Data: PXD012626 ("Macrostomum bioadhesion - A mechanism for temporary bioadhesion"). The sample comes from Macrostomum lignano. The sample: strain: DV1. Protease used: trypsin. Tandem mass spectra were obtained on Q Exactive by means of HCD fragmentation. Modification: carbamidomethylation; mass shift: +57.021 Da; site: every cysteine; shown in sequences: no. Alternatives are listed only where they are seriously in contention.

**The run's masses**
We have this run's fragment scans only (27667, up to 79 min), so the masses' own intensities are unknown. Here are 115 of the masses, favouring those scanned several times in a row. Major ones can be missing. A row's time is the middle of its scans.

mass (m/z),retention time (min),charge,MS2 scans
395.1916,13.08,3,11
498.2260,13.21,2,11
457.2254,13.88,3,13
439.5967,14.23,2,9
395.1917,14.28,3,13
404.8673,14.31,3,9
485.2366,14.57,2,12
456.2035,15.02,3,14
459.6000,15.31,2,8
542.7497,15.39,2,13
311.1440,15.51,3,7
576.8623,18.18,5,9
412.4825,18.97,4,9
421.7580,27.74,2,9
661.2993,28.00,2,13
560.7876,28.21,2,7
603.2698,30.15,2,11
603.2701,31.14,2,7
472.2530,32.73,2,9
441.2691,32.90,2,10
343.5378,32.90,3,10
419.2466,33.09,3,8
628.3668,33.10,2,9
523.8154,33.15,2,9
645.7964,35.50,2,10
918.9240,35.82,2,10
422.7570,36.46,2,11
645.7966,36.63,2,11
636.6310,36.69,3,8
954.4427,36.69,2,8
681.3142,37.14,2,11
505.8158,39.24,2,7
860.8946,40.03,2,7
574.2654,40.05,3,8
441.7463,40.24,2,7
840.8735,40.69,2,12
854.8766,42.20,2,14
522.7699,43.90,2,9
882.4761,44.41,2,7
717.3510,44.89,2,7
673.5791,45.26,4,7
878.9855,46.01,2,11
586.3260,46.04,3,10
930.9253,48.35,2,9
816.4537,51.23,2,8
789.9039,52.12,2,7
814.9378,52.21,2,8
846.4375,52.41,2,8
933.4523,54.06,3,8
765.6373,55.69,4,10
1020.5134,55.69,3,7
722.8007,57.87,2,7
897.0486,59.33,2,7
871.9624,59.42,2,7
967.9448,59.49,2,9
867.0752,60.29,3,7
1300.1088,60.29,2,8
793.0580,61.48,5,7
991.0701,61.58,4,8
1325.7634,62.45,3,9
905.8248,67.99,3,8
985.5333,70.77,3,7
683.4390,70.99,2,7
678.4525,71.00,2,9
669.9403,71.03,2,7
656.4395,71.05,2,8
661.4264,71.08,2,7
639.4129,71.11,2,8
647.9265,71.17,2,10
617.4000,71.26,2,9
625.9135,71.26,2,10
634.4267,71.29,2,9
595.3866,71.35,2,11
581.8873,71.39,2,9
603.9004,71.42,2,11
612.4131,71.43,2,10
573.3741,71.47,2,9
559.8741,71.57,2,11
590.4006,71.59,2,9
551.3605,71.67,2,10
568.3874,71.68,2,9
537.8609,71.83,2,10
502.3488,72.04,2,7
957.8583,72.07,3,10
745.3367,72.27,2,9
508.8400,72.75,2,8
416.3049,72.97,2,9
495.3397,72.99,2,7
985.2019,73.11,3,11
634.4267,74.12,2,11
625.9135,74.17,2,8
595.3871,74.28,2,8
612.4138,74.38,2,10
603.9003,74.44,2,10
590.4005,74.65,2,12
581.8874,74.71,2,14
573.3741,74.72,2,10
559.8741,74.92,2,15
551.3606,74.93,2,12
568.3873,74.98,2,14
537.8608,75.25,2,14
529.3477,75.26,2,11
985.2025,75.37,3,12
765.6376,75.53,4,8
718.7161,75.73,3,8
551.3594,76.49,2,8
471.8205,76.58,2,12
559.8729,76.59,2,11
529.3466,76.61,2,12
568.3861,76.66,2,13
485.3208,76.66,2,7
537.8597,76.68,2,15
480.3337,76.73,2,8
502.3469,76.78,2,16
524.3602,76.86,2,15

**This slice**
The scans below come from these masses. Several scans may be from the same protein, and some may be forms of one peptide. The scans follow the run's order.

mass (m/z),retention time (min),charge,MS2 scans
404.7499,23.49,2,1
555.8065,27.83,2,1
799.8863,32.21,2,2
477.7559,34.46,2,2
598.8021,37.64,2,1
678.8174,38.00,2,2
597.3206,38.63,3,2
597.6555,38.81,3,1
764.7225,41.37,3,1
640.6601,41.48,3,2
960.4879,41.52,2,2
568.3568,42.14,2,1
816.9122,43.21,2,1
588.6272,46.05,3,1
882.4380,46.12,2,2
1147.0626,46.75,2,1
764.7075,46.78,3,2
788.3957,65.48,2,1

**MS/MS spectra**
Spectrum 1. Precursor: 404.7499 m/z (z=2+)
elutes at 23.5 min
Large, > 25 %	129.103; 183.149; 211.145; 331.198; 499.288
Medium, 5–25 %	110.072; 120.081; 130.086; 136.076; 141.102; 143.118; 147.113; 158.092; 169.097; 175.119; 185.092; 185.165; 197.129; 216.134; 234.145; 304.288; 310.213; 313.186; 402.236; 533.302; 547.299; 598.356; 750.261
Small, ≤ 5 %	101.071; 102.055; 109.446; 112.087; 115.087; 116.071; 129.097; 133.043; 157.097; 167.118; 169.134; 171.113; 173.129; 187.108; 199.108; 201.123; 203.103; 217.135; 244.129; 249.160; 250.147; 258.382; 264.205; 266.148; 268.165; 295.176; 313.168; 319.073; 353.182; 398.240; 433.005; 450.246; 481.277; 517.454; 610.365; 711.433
Peaks accounted for: 183.15 (a2), 331.20 (y3), 211.15 (b2), 129.10 (y1-H2O), 499.29 (y5), 147.11 (y1), 234.15 (y2), 598.36 (y6), 402.24 (y4), 169.10 (int. PA), 313.19 (y3-H2O), 130.09 (y1-NH3), 141.10 (int. PA-CO), 310.21 (b3), 185.09 (int. PS), 197.13 (int. VP), 216.13 (y2-H2O), 157.10 (int. PS-CO), 353.18 (int. PAPS), 250.15 (y5(2+)), 268.17 (int. VPA), 169.13 (int. VP-CO), 711.43 (y7), 481.28 (y5-H2O), 266.15 (int. PAP)
Sequences that fit:
#1 PLVPAPSK - 99%
Source protein: WSC domain-containing protein (BOX15_Mlig024181g1, A0A267DDF4)

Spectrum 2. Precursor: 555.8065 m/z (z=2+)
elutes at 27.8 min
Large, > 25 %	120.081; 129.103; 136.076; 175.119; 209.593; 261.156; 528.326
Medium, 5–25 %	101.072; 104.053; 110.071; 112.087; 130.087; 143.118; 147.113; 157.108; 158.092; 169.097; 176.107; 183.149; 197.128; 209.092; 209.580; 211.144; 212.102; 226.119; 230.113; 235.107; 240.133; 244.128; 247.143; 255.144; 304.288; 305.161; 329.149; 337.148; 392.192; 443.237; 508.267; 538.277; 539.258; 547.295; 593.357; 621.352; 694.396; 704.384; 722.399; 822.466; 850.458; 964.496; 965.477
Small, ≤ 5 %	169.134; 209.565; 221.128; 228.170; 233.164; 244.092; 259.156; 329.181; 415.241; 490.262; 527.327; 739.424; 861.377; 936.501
Peaks accounted for: 129.10 (y1-H2O), 120.08 (Imm-F), 261.16 (y2), 147.11 (y1), 621.35 (b5), 593.36 (a5), 508.27 (b4), 722.40 (b6), 130.09 (y1-NH3), 101.07 (Imm-Q), 850.46 (b7), 822.47 (a7), 244.13 (y2-NH3), 704.38 (b6-H2O), 964.50 (b8), 112.09 (Imm-R-NH3), 547.30 (precursor-NH3(2+)), 490.26 (y4), 936.50 (y8-H2O)
Sequences that fit:
#1 RFFGITQNK - 99%
Source protein: WSC domain-containing protein (BOX15_Mlig024181g1, A0A267DDF4)

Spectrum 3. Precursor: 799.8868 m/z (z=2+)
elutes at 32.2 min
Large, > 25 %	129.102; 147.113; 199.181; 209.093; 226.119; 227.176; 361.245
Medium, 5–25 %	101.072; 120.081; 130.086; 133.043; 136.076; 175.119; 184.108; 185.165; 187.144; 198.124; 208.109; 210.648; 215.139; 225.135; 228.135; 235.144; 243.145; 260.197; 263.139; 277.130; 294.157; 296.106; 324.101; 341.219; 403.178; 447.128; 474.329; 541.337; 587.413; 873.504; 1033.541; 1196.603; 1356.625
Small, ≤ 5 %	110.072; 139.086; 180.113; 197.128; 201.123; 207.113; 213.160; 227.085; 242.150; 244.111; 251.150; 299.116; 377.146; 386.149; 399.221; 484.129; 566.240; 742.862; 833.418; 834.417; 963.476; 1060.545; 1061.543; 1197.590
Peaks accounted for: 129.10 (y1-H2O), 147.11 (y1), 226.12 (b2-NH3), 361.25 (y3), 130.09 (y1-NH3), 260.20 (y2), 243.15 (b2), 136.08 (Imm-Y), 403.18 (b3), 587.41 (y5), 225.14 (b2-H2O), 474.33 (y4), 873.50 (y8), 1196.60 (y10), 1033.54 (y9), 1356.63 (y11), 133.04 (Imm-C(cam)), 447.13 (int. CGND), 386.15 (b3-NH3), 742.86 (y12(2+)), 484.13 (int. CYC), 566.24 (b4)
Sequences that fit:
#1 NKCYCGNDLLTLK - 99%
Source protein: WSC domain-containing protein (BOX15_Mlig024181g1, A0A267DDF4)

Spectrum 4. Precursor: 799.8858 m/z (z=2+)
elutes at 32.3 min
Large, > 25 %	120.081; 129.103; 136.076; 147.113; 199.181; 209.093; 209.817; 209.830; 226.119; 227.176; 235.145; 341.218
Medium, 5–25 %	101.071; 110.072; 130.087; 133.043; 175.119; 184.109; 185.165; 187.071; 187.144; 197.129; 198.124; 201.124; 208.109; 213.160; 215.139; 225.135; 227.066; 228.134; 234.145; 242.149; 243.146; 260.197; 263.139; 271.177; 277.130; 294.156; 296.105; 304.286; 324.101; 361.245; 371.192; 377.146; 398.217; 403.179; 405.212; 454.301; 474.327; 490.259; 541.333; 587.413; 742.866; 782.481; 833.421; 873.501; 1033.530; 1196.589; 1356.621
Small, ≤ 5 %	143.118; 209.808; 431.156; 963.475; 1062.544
The same precursor as scan 3 and at about the same time. Recurring here: scan 3's y3, y4, y5, y8, y9, y10, y11 and y12(2+).
Peaks accounted for: 129.10 (y1-H2O), 136.08 (Imm-Y), 147.11 (y1), 226.12 (b2-NH3), 243.15 (b2), 130.09 (y1-NH3), 260.20 (y2), 361.25 (y3), 403.18 (b3), 474.33 (y4), 225.14 (b2-H2O), 1033.53 (y9), 587.41 (y5), 873.50 (y8), 133.04 (Imm-C(cam)), 1196.59 (y10), 742.87 (y12(2+)), 1356.62 (y11)
Sequences that fit:
#1 NKCYCGNDLLTLK - 99%
Source protein: WSC domain-containing protein (BOX15_Mlig024181g1, A0A267DDF4)

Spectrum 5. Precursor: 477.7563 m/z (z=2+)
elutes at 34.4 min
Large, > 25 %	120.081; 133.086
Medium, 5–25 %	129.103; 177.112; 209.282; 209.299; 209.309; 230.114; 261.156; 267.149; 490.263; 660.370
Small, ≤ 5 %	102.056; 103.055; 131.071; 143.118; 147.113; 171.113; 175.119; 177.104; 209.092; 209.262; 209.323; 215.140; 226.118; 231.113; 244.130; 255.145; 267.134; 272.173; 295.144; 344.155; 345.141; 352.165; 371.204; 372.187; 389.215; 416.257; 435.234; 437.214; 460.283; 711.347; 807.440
Compared with scan 2, the neutral mass is about 156.10 Da lighter. Shared peaks include scan 2's y1, y2 and y4. Shifted by that mass: that scan's b4 to 352.17 (b3 here).
Peaks accounted for: 120.08 (Imm-F), 267.15 (a2), 261.16 (y2), 660.37 (y6), 490.26 (y4), 230.11 (int. TQ), 129.10 (y1-H2O), 143.12 (int. GI-CO), 215.14 (int. IT), 372.19 (y3-NH3), 352.17 (b3), 371.20 (y3-H2O), 295.14 (b2), 807.44 (y7), 244.13 (y2-NH3), 147.11 (y1), 171.11 (int. GI), 389.22 (y3), 344.16 (int. TQN)
Sequences that fit:
#1 FFGITQNK - 99%
Source protein: WSC domain-containing protein (BOX15_Mlig024181g1, A0A267DDF4)

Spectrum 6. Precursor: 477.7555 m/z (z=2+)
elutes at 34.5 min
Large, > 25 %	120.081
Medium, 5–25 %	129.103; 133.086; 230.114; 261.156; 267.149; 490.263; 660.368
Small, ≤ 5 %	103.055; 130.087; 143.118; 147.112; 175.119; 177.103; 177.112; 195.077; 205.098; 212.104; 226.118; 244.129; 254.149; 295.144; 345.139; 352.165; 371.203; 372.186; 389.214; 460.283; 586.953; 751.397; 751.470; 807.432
Same precursor as scan 5 and at about the same time. Recurring here: scan 5's b2, b3, y1, y2, y3, y4, y6 and y7.
Peaks accounted for: 120.08 (Imm-F), 267.15 (a2), 660.37 (y6), 261.16 (y2), 230.11 (int. TQ), 129.10 (y1-H2O), 490.26 (y4), 295.14 (b2), 372.19 (y3-NH3), 352.17 (b3), 807.43 (y7), 244.13 (y2-NH3), 371.20 (y3-H2O), 212.10 (int. TQ-H2O), 205.10 (int. FG), 130.09 (y1-NH3), 177.10 (int. FG-CO), 389.21 (y3), 147.11 (y1)
Sequences that fit:
#1 FFGITQNK - 99%
Source protein: WSC domain-containing protein (BOX15_Mlig024181g1, A0A267DDF4)

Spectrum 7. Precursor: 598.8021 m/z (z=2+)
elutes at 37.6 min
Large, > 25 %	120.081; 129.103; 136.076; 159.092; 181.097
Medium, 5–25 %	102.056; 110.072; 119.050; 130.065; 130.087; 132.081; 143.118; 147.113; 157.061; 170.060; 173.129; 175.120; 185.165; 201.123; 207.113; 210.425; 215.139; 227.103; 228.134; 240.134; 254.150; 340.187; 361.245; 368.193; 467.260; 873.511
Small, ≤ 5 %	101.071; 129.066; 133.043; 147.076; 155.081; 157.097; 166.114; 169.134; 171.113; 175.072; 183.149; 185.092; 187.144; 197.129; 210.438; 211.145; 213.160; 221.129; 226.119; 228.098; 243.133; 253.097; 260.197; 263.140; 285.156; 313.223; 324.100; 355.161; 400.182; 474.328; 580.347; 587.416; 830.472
Relative to scan 4, this peptide measures about 402.17 Da lighter. Recurring here: scan 4's y1, y2, y3, y4, y5 and y8.
Peaks accounted for: 136.08 (Imm-Y), 129.10 (y1-H2O), 147.11 (y1), 130.09 (y1-NH3), 361.25 (y3), 873.51 (y8), 133.04 (Imm-C(cam)), 260.20 (y2), 474.33 (y4), 400.18 (int. GNDL), 324.10 (b2), 587.42 (y5)
Sequences that fit:
#1 YCGNDLLTLK - 90%
Source protein: WSC domain-containing protein (BOX15_Mlig024181g1, A0A267DDF4)

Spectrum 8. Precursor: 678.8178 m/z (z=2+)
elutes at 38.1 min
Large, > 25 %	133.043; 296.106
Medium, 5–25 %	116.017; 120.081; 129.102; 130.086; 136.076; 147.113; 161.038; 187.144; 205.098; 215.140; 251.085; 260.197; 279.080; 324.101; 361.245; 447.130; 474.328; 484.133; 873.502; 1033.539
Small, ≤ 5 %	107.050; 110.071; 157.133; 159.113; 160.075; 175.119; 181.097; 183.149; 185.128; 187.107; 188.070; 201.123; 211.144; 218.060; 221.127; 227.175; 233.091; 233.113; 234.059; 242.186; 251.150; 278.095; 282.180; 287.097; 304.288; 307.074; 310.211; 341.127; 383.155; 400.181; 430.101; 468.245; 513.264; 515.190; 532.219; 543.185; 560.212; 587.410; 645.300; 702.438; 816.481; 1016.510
Against scan 7, the neutral mass is about 160.03 Da heavier. Recurring here: that scan's y1, y2, y3, y4, y5 and y8. Shifted by that mass: scan 7's b2 to 484.13 (b3 here).
Peaks accounted for: 296.11 (a2), 133.04 (a1), 147.11 (y1), 361.25 (y3), 136.08 (Imm-Y), 129.10 (y1-H2O), 324.10 (b2), 873.50 (y8), 260.20 (y2), 1033.54 (y9), 130.09 (y1-NH3), 474.33 (y4), 447.13 (int. CGND), 484.13 (b3), 187.14 (int. LT-CO), 215.14 (int. LT), 587.41 (y5), 287.10 (int. GND), 227.18 (int. LL), 702.44 (y6), 1016.51 (y9-NH3), 218.06 (int. CG), 816.48 (y7), 400.18 (int. GNDL), 242.19 (y2-H2O)
Sequences that fit:
#1 CYCGNDLLTLK - 99%
Source protein: WSC domain-containing protein (BOX15_Mlig024181g1, A0A267DDF4)

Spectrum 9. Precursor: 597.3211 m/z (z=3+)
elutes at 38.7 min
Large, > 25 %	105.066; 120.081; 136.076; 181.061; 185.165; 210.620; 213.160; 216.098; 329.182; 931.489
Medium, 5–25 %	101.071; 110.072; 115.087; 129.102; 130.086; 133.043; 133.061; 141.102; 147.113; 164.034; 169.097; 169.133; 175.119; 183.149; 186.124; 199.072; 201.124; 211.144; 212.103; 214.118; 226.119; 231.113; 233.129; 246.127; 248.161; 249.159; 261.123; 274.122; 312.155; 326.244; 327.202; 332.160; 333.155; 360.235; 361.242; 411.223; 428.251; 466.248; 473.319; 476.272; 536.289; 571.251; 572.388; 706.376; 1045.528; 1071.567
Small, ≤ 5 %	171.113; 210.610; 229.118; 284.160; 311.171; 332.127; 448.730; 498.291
Peaks accounted for: 136.08 (Imm-Y), 169.10 (b2), 175.12 (y1), 101.07 (Imm-Q), 141.10 (a2), 536.29 (y9(2+)), 133.04 (Imm-C(cam)), 1071.57 (y9), 572.39 (y5), 360.24 (y3), 473.32 (y4), 332.16 (b3)
Sequences that fit:
#1 APYLCLPNCQVLGKR via the M+1 peak - 70%
Source protein: WSC domain-containing protein (BOX15_Mlig024181g1, A0A267DDF4), if the peptide is right

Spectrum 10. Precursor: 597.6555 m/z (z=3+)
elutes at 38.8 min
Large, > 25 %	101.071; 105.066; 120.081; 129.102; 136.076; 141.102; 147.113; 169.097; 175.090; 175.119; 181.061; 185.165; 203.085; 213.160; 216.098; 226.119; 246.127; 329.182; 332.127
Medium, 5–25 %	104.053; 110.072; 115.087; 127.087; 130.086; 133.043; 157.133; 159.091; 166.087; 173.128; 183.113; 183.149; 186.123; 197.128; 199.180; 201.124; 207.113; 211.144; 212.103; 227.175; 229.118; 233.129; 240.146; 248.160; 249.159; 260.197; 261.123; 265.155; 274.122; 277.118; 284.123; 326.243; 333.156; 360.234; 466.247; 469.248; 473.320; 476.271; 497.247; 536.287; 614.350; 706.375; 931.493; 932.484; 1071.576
Peaks accounted for: 136.08 (Imm-Y), 175.12 (y1), 101.07 (Imm-Q), 169.10 (b2), 141.10 (a2), 473.32 (y4), 536.29 (y9(2+)), 1071.58 (y9), 133.04 (Imm-C(cam)), 360.23 (y3)
Sequences that fit:
#1 APYLCLPNCQVLGKR via the M+2 peak - 35%
Source protein: WSC domain-containing protein (BOX15_Mlig024181g1, A0A267DDF4), if the peptide is right

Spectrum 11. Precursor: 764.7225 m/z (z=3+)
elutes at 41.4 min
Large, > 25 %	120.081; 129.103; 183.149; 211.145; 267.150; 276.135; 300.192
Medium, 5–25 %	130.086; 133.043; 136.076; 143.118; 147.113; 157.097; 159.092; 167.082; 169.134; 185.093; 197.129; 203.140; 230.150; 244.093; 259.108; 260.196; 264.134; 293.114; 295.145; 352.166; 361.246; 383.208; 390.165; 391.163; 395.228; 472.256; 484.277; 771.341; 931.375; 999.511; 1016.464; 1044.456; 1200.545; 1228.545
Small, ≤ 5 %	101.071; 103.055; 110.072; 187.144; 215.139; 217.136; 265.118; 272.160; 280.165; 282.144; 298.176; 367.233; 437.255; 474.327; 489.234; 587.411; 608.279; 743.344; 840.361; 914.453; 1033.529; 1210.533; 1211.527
Relative to scan 3, the neutral mass is about 693.39 Da heavier. Shared peaks include scan 3's y1, y2, y3, y4, y5 and y9.
Peaks accounted for: 120.08 (Imm-F), 267.15 (a2), 129.10 (y1-H2O), 136.08 (Imm-Y), 352.17 (b3), 295.15 (b2), 147.11 (y1), 130.09 (y1-NH3), 361.25 (y3), 999.51 (y17(2+)), 133.04 (Imm-C(cam)), 260.20 (y2), 587.41 (y5), 914.45 (y15(2+)), 474.33 (y4), 1033.53 (y9), 272.16 (int. GIT), 437.26 (y8(2+))
Sequences that fit:
#1 FFGITKNKCYCGNDLLTLK - 99%
Source protein: a variant or close relative of WSC domain-containing protein (BOX15_Mlig024181g1, A0A267DDF4)

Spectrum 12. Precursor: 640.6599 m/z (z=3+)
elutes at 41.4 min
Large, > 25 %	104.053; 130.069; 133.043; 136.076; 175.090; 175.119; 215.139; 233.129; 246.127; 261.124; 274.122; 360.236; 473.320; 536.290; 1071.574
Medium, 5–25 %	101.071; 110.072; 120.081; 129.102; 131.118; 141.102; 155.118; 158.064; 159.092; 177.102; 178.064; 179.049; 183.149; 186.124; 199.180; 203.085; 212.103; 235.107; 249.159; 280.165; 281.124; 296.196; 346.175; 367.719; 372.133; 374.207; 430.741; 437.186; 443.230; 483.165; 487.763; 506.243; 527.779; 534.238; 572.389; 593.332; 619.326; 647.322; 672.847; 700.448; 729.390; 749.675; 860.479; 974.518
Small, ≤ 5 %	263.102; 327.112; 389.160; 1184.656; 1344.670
Peaks accounted for: 175.09 (a2), 136.08 (Imm-Y), 536.29 (y9(2+)), 1071.57 (y9), 473.32 (y4), 175.12 (y1), 360.24 (y3), 104.05 (Imm-M), 133.04 (Imm-C(cam)), 572.39 (y5), 534.24 (int. PYLC), 374.21 (int. PYL), 647.32 (int. PYLCL), 700.45 (y6), 437.19 (int. YLC), 860.48 (y7), 203.09 (b2), 527.78 (y9-NH3(2+)), 372.13 (int. PNC), 974.52 (y8), 101.07 (Imm-Q), 672.85 (y11(2+)), 430.74 (y7(2+)), 487.76 (y8(2+)), 729.39 (y12(2+)), 1184.66 (y10)
Sequences that fit:
#1 MAPYLCLPNCQVLGKR - 99%
Source protein: WSC domain-containing protein (BOX15_Mlig024181g1, A0A267DDF4)

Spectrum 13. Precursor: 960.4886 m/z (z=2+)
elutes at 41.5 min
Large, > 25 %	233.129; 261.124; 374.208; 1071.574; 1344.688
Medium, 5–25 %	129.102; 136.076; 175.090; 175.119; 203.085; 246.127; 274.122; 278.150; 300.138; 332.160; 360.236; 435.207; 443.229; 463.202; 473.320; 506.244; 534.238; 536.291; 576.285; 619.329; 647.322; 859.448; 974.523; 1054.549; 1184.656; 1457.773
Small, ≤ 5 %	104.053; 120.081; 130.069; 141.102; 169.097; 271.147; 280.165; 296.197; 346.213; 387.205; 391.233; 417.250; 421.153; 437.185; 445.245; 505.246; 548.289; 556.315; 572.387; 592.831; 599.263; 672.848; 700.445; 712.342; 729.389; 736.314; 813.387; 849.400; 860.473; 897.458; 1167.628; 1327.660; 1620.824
Same neutral mass as scan 12, at another charge and at about the same time. Recurring here: scan 12's y6, y7, y8, y9, y9(2+), y10, y11(2+) and y12(2+).
Peaks accounted for: 1071.57 (y9), 261.12 (int. PY), 233.13 (int. PY-CO), 374.21 (int. PYL), 1344.69 (y11), 534.24 (int. PYLC), 1184.66 (y10), 859.45 (y14(2+)), 175.12 (y1), 300.14 (b3), 274.12 (int. LC), 360.24 (y3), 1457.77 (y12), 175.09 (a2), 473.32 (y4), 136.08 (Imm-Y), 647.32 (int. PYLCL), 203.09 (b2), 332.16 (int. APY), 536.29 (y9(2+)), 576.29 (b5), 1054.55 (y9-NH3), 435.21 (a4), 246.13 (int. LC-CO), 463.20 (b4), 974.52 (y8), 445.25 (int. APYL), 729.39 (y12(2+)), 437.19 (int. YLC), 860.47 (y7), 572.39 (y5), 387.21 (int. LCL), 548.29 (a5), 599.26 (int. PNCQV), 736.31 (b6), 700.45 (y6), 104.05 (Imm-M), 712.34 (int. PNCQVL), 592.83 (y10(2+)), 672.85 (y11(2+)), 141.10 (int. AP-CO), 849.40 (b7), 1167.63 (y10-NH3), 1620.82 (y13), 1327.66 (y11-NH3), 169.10 (int. AP)
Sequences that fit:
#1 MAPYLCLPNCQVLGKR - 99%
Source protein: WSC domain-containing protein (BOX15_Mlig024181g1, A0A267DDF4)

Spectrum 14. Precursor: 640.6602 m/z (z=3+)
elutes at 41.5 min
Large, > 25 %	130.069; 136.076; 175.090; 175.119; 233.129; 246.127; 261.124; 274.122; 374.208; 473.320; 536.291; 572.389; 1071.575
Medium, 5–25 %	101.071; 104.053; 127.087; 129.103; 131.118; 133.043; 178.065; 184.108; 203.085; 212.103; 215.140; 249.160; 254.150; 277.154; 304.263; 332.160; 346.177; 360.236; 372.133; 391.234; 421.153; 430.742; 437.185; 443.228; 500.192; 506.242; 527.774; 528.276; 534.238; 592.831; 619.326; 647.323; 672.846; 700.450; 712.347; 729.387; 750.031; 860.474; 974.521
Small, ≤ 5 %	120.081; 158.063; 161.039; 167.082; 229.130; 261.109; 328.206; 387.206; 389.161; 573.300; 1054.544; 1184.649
The same precursor as scan 12 and at about the same time. The peaks in common include scan 12's y7, y7(2+), y8, y9, y9(2+), y10, y11(2+) and y12(2+).
Peaks accounted for: 175.09 (a2), 1071.58 (y9), 473.32 (y4), 536.29 (y9(2+)), 136.08 (Imm-Y), 175.12 (y1), 572.39 (y5), 374.21 (int. PYL), 104.05 (Imm-M), 360.24 (y3), 534.24 (int. PYLC), 133.04 (Imm-C(cam)), 647.32 (int. PYLCL), 203.09 (b2), 700.45 (y6), 437.19 (int. YLC), 592.83 (y10(2+)), 860.47 (y7), 672.85 (y11(2+)), 729.39 (y12(2+)), 101.07 (Imm-Q), 528.28 (y9-NH3(2+) isotope), 500.19 (int. PNCQ), 527.77 (y9-NH3(2+)), 372.13 (int. PNC), 430.74 (y7(2+)), 974.52 (y8), 712.35 (int. PNCQVL), 332.16 (int. APY), 1054.54 (y9-NH3), 1184.65 (y10), 573.30 (y14(3+)), 387.21 (int. LCL)
Sequences that fit:
#1 MAPYLCLPNCQVLGKR - 99%
Source protein: WSC domain-containing protein (BOX15_Mlig024181g1, A0A267DDF4)

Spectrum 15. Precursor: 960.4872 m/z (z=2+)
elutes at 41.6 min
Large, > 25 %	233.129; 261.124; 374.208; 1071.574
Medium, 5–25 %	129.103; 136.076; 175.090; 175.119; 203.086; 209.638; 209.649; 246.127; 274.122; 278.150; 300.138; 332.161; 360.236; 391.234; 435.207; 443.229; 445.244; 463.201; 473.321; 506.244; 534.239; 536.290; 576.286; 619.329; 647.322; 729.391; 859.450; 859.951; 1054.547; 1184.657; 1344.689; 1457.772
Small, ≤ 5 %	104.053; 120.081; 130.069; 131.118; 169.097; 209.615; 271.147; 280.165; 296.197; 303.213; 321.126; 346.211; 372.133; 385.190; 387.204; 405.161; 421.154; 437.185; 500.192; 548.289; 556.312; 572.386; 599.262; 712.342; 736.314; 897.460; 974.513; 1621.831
The same neutral mass as scan 14, at another charge and at about the same time. Recurring here: scan 14's y3, y4, y5, y8, y9, y9(2+), y10 and y12(2+).
Peaks accounted for: 1071.57 (y9), 261.12 (int. PY), 233.13 (int. PY-CO), 374.21 (int. PYL), 1344.69 (y11), 534.24 (int. PYLC), 175.12 (y1), 1184.66 (y10), 859.95 (y14(2+) isotope), 274.12 (int. LC), 859.45 (y14(2+)), 360.24 (y3), 300.14 (b3), 136.08 (Imm-Y), 332.16 (int. APY), 175.09 (a2), 536.29 (y9(2+)), 203.09 (b2), 647.32 (int. PYLCL), 1457.77 (y12), 473.32 (y4), 246.13 (int. LC-CO), 1054.55 (y9-NH3), 463.20 (b4), 729.39 (y12(2+)), 435.21 (a4), 576.29 (b5), 445.24 (int. APYL), 599.26 (int. PNCQV), 500.19 (int. PNCQ), 104.05 (Imm-M), 974.51 (y8), 572.39 (y5), 437.19 (int. YLC), 736.31 (b6), 387.20 (int. LCL), 548.29 (a5), 712.34 (int. PNCQVL), 169.10 (int. AP), 303.21 (y2), 372.13 (int. PNC)
Sequences that fit:
#1 MAPYLCLPNCQVLGKR - 99%
Source protein: WSC domain-containing protein (BOX15_Mlig024181g1, A0A267DDF4)

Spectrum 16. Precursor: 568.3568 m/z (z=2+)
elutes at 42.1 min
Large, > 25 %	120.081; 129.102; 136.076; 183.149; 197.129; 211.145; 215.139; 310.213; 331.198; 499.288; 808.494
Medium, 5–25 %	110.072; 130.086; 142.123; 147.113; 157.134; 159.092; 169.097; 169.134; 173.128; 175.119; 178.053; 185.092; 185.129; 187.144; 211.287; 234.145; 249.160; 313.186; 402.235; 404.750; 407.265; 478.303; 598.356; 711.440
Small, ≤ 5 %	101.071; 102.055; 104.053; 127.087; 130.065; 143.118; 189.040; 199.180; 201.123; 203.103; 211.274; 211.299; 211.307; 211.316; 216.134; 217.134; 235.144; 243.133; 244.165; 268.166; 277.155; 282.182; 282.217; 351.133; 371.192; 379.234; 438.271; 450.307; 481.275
Compared with scan 1, the neutral mass is about 327.21 Da heavier. Recurring here: that scan's y1, y2, y3, y4, y5, y6 and y7.
Peaks accounted for: 499.29 (y5), 331.20 (y3), 211.15 (int. IP), 197.13 (b2-H2O), 808.49 (y8), 183.15 (int. IP-CO), 310.21 (b3-H2O), 129.10 (y1-H2O), 215.14 (b2), 187.14 (a2), 404.75 (y8(2+)), 598.36 (y6), 147.11 (y1), 478.30 (int. PLVPA), 313.19 (y3-H2O), 402.24 (y4), 711.44 (y7), 234.15 (y2), 185.09 (int. PS), 130.09 (y1-NH3), 407.27 (b4-H2O), 169.10 (int. PA), 481.28 (y5-H2O), 268.17 (int. VPA), 216.13 (y2-H2O)
Sequences that fit:
#1 ITIPLVPAPSK - 99%
Source protein: WSC domain-containing protein (BOX15_Mlig024181g1, A0A267DDF4)

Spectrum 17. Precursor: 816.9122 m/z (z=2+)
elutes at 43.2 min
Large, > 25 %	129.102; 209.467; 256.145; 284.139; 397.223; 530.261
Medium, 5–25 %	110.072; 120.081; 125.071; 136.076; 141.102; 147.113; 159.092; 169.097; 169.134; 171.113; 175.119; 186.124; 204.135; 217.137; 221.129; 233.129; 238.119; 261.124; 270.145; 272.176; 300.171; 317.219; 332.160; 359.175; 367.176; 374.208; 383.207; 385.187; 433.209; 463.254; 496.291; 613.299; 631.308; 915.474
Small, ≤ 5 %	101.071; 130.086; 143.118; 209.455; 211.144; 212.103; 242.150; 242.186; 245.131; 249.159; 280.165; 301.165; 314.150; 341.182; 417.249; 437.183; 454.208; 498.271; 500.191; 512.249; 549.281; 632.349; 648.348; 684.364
Peaks accounted for: 129.10 (y1-H2O), 136.08 (Imm-Y), 141.10 (a2), 169.10 (b2), 332.16 (b3), 915.47 (y8), 204.14 (y2), 186.12 (y2-H2O), 317.22 (y3), 147.11 (y1), 101.07 (Imm-Q), 130.09 (y1-NH3), 314.15 (b3-H2O)
Sequences that fit:
#1 APYLCLPNCQVLGK - 60%
Source protein: WSC domain-containing protein (BOX15_Mlig024181g1, A0A267DDF4), if the peptide is right

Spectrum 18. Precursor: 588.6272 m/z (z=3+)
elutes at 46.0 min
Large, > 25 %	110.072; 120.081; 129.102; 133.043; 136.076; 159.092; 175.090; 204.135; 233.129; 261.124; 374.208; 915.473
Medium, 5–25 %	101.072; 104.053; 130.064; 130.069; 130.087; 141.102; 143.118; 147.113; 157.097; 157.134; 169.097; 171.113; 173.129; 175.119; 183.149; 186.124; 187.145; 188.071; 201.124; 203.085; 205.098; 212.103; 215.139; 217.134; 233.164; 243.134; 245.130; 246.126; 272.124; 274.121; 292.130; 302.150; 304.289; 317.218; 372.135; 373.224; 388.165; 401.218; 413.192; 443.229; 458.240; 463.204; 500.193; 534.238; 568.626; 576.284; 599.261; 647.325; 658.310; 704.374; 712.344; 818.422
Against scan 12, the neutral mass is about 156.10 Da lighter. Shared peaks include that scan's b2. Moved by the same mass: that scan's y3 to 204.14 (y2 here), y4 to 317.22 (y3 here), y7 to 704.37 (y6 here), y8 to 818.42 (y7 here), y9 to 915.47 (y8 here).
Peaks accounted for: 129.10 (y1-H2O), 136.08 (Imm-Y), 204.14 (y2), 915.47 (y8), 175.09 (a2), 133.04 (Imm-C(cam)), 374.21 (int. PYL), 104.05 (Imm-M), 458.24 (y8(2+)), 317.22 (y3), 534.24 (int. PYLC), 147.11 (y1), 500.19 (int. PNCQ), 599.26 (int. PNCQV), 203.09 (b2), 372.14 (int. PNC), 130.09 (y1-NH3), 463.20 (b4), 101.07 (Imm-Q), 647.33 (int. PYLCL), 818.42 (y7), 576.28 (b5), 712.34 (int. PNCQVL), 388.17 (int. CQV), 186.12 (y2-H2O), 704.37 (y6)
Sequences that fit:
#1 MAPYLCLPNCQVLGK - 99%
Source protein: WSC domain-containing protein (BOX15_Mlig024181g1, A0A267DDF4)

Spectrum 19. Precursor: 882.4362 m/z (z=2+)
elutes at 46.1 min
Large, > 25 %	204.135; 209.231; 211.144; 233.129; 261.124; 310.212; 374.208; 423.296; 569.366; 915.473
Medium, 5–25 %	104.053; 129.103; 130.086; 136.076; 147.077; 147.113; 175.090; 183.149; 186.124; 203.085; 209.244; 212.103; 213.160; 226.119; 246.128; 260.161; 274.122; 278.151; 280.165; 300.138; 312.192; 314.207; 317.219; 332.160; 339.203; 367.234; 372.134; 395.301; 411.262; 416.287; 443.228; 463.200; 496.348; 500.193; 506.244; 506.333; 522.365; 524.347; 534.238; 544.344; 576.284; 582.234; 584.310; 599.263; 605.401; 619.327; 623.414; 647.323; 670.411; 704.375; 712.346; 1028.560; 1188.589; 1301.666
The same neutral mass as scan 18, in a different charge state and at about the same time. Shared peaks include scan 18's b2, b4, b5, y1, y2, y3, y6 and y8.
Peaks accounted for: 915.47 (y8), 374.21 (int. PYL), 204.14 (y2), 317.22 (y3), 534.24 (int. PYLC), 599.26 (int. PNCQV), 500.19 (int. PNCQ), 712.35 (int. PNCQVL), 1028.56 (y9), 647.32 (int. PYLCL), 136.08 (Imm-Y), 1188.59 (y10), 300.14 (b3), 175.09 (a2), 129.10 (y1-H2O), 372.13 (int. PNC), 1301.67 (y11), 416.29 (y4), 147.11 (y1), 186.12 (y2-H2O), 332.16 (int. APY), 203.09 (b2), 130.09 (y1-NH3), 104.05 (Imm-M), 463.20 (b4), 544.34 (y5), 704.38 (y6), 576.28 (b5)
Sequences that fit:
#1 MAPYLCLPNCQVLGK - 99%
Source protein: WSC domain-containing protein (BOX15_Mlig024181g1, A0A267DDF4)

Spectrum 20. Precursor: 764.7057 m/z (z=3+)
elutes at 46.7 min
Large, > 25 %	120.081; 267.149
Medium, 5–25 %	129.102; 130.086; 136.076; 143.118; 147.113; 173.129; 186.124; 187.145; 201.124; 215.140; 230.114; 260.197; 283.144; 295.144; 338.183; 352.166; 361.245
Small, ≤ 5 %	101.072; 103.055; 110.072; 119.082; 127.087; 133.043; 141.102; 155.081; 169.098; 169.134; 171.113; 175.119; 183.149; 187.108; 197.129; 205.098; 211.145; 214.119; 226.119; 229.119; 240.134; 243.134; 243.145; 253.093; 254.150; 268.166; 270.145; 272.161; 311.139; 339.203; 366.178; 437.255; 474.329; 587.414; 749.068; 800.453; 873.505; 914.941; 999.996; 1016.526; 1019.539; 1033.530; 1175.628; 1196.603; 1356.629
Relative to scan 3, the neutral mass is about 693.34 Da heavier. The peaks in common include scan 3's y2, y3, y4, y5, y8, y9, y10 and y11.
Peaks accounted for: 120.08 (Imm-F), 267.15 (a2), 136.08 (Imm-Y), 352.17 (b3), 129.10 (y1-H2O), 295.14 (b2), 147.11 (y1), 361.25 (y3), 143.12 (int. GI-CO), 230.11 (int. TQ), 215.14 (int. IT), 260.20 (y2), 187.15 (int. IT-CO), 130.09 (y1-NH3), 201.12 (int. DL-CO), 474.33 (y4), 171.11 (int. GI), 587.41 (y5), 197.13 (int. IT-H2O), 873.51 (y8), 243.15 (int. NK), 1356.63 (y11), 229.12 (int. DL), 101.07 (Imm-Q), 1033.53 (y9), 133.04 (Imm-C(cam)), 254.15 (int. GIT-H2O), 1196.60 (y10), 205.10 (int. FG), 437.26 (y8(2+)), 272.16 (int. GIT)
Sequences that fit:
#1 FFGITQNKCYCGNDLLTLK - 90%
Source protein: WSC domain-containing protein (BOX15_Mlig024181g1, A0A267DDF4)

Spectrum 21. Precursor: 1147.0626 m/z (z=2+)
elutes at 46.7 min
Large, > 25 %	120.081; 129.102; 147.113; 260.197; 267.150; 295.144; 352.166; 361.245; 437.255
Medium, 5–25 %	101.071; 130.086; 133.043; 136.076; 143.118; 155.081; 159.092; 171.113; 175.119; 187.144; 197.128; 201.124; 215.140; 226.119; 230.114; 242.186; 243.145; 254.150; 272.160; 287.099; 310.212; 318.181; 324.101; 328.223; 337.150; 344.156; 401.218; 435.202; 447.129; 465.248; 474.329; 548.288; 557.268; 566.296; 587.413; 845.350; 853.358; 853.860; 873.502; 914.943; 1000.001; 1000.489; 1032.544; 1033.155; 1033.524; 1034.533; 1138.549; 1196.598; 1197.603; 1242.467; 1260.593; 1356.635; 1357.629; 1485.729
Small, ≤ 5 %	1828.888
Peaks accounted for: 352.17 (b3), 120.08 (Imm-F), 361.25 (y3), 129.10 (y1-H2O), 147.11 (y1), 267.15 (a2), 295.14 (b2), 260.20 (y2), 437.26 (a4), 130.09 (y1-NH3), 474.33 (y4), 230.11 (int. TQ), 853.86 (b14(2+) isotope), 215.14 (int. IT), 143.12 (int. GI-CO), 587.41 (y5), 1357.63 (y11 isotope), 187.14 (int. IT-CO), 447.13 (int. CGND), 243.15 (int. NK), 136.08 (Imm-Y), 873.50 (y8), 1197.60 (y10 isotope), 465.25 (b4), 272.16 (int. GIT), 1356.64 (y11), 1196.60 (y10), 310.21 (int. LLT-H2O), 171.11 (int. GI), 566.30 (b5), 197.13 (int. IT-H2O), 548.29 (b5-H2O), 254.15 (int. GIT-H2O), 853.36 (b14(2+)), 242.19 (y2-H2O), 101.07 (Imm-Q), 344.16 (int. TQN), 328.22 (int. LLT), 287.10 (int. GND), 324.10 (int. CY), 318.18 (int. FGI), 133.04 (Imm-C(cam))
Sequences that fit:
#1 FFGITQNKCYCGNDLLTLK via the M+1 peak - 95%
Source protein: WSC domain-containing protein (BOX15_Mlig024181g1, A0A267DDF4)

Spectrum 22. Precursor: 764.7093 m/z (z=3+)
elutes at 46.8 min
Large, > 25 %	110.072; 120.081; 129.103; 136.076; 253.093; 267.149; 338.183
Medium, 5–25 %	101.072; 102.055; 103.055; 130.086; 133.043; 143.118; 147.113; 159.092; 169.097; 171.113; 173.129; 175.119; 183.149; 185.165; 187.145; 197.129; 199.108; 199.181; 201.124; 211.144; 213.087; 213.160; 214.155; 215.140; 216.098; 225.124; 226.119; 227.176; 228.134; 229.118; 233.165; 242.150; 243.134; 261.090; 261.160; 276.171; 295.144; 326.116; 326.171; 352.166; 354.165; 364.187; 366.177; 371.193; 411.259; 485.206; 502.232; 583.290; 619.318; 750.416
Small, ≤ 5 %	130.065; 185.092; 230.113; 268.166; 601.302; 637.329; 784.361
The same precursor as scan 20 and at about the same time. Shared peaks include scan 20's b2, b3 and y1.
Peaks accounted for: 120.08 (Imm-F), 129.10 (y1-H2O), 136.08 (Imm-Y), 267.15 (a2), 352.17 (b3), 147.11 (y1), 101.07 (Imm-Q), 295.14 (b2), 130.09 (y1-NH3), 133.04 (Imm-C(cam))
Sequences that fit:
#1 FFGITQNKCYCGNDLLTLK - 60%
Source protein: WSC domain-containing protein (BOX15_Mlig024181g1, A0A267DDF4), if the peptide is right

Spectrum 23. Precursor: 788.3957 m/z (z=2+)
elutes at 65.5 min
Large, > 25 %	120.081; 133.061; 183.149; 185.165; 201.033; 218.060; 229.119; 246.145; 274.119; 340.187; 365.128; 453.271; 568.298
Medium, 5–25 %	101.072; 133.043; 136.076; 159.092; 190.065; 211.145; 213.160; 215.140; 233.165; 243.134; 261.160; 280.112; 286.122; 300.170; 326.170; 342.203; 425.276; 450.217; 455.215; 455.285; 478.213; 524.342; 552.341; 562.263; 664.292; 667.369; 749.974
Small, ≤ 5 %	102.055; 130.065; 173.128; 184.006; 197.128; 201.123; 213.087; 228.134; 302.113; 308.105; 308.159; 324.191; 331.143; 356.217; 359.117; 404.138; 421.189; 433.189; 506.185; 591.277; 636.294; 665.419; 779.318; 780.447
Peaks accounted for: 133.06 (y1), 120.08 (Imm-F), 218.06 (b2), 246.15 (y2), 365.13 (b3), 340.19 (int. PIE), 453.27 (int. PIEL), 274.12 (int. WD-CO), 183.15 (int. PI-CO), 229.12 (y2-NH3), 185.17 (int. LV-CO), 455.22 (int. DPIE), 211.15 (int. PI), 243.13 (int. IE), 159.09 (Imm-W), 552.34 (int. PIELV), 213.16 (int. LV), 478.21 (b4), 233.17 (int. FL-CO), 215.14 (int. IE-CO), 664.29 (b5), 450.22 (a4), 342.20 (int. ELV), 190.07 (a2), 261.16 (int. FL), 133.04 (Imm-C(cam)), 326.17 (int. DPI), 280.11 (int. CF-CO), 562.26 (int. FLWD), 455.29 (int. IELV), 300.17 (int. LW), 636.29 (a5), 779.32 (b6), 324.19 (int. ELV-H2O), 780.45 (y7-NH3), 213.09 (int. DP), 302.11 (int. WD), 308.11 (int. CF), 421.19 (int. CFL), 228.13 (y2-H2O), 102.06 (Imm-E), 356.22 (int. IEL), 665.42 (int. PIELVL)
Sequences that fit:
#1 GCFLWDPIELVLN - 99%
Source protein: a variant or close relative of WSC domain-containing protein (BOX15_Mlig024181g1, A0A267DDF4)

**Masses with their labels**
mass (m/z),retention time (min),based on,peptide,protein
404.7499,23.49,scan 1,PLVPAPSK,WSC domain-containing protein (A0A267DDF4)
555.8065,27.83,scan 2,RFFGITQNK,WSC domain-containing protein (A0A267DDF4)
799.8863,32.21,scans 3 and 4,NKCYCGNDLLTLK,WSC domain-containing protein (A0A267DDF4)
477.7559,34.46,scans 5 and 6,FFGITQNK,WSC domain-containing protein (A0A267DDF4)
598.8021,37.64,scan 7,YCGNDLLTLK,WSC domain-containing protein (A0A267DDF4)
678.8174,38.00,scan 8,CYCGNDLLTLK,WSC domain-containing protein (A0A267DDF4)
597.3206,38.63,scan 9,APYLCLPNCQVLGKR via the M+1 peak (uncertain),"WSC domain-containing protein (A0A267DDF4), if the peptide is right"
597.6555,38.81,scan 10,APYLCLPNCQVLGKR via the M+2 peak (only a guess),"WSC domain-containing protein (A0A267DDF4), if the peptide is right"
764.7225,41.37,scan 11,FFGITKNKCYCGNDLLTLK,a variant or close relative of WSC domain-containing protein (A0A267DDF4)
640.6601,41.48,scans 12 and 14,MAPYLCLPNCQVLGKR,WSC domain-containing protein (A0A267DDF4)
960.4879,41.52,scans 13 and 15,MAPYLCLPNCQVLGKR,WSC domain-containing protein (A0A267DDF4)
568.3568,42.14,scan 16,ITIPLVPAPSK,WSC domain-containing protein (A0A267DDF4)
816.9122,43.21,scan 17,APYLCLPNCQVLGK (uncertain),"WSC domain-containing protein (A0A267DDF4), if the peptide is right"
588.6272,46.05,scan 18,MAPYLCLPNCQVLGK,WSC domain-containing protein (A0A267DDF4)
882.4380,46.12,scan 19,MAPYLCLPNCQVLGK,WSC domain-containing protein (A0A267DDF4)
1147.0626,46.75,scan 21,FFGITQNKCYCGNDLLTLK via the M+1 peak,WSC domain-containing protein (A0A267DDF4)
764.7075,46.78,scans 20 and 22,FFGITQNKCYCGNDLLTLK,WSC domain-containing protein (A0A267DDF4)
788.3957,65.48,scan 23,GCFLWDPIELVLN,a variant or close relative of WSC domain-containing protein (A0A267DDF4)

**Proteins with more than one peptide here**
- Scans 1, 2, 3, 4, 5, 6, 7, 8, 11, 12, 13, 14, 15, 16, 18, 19, 20, 21 and 23: 12 peptides of WSC domain-containing protein (BOX15_Mlig024181g1, A0A267DDF4) or of its close relatives. Scans 9, 10, 17 and 22 may belong here too.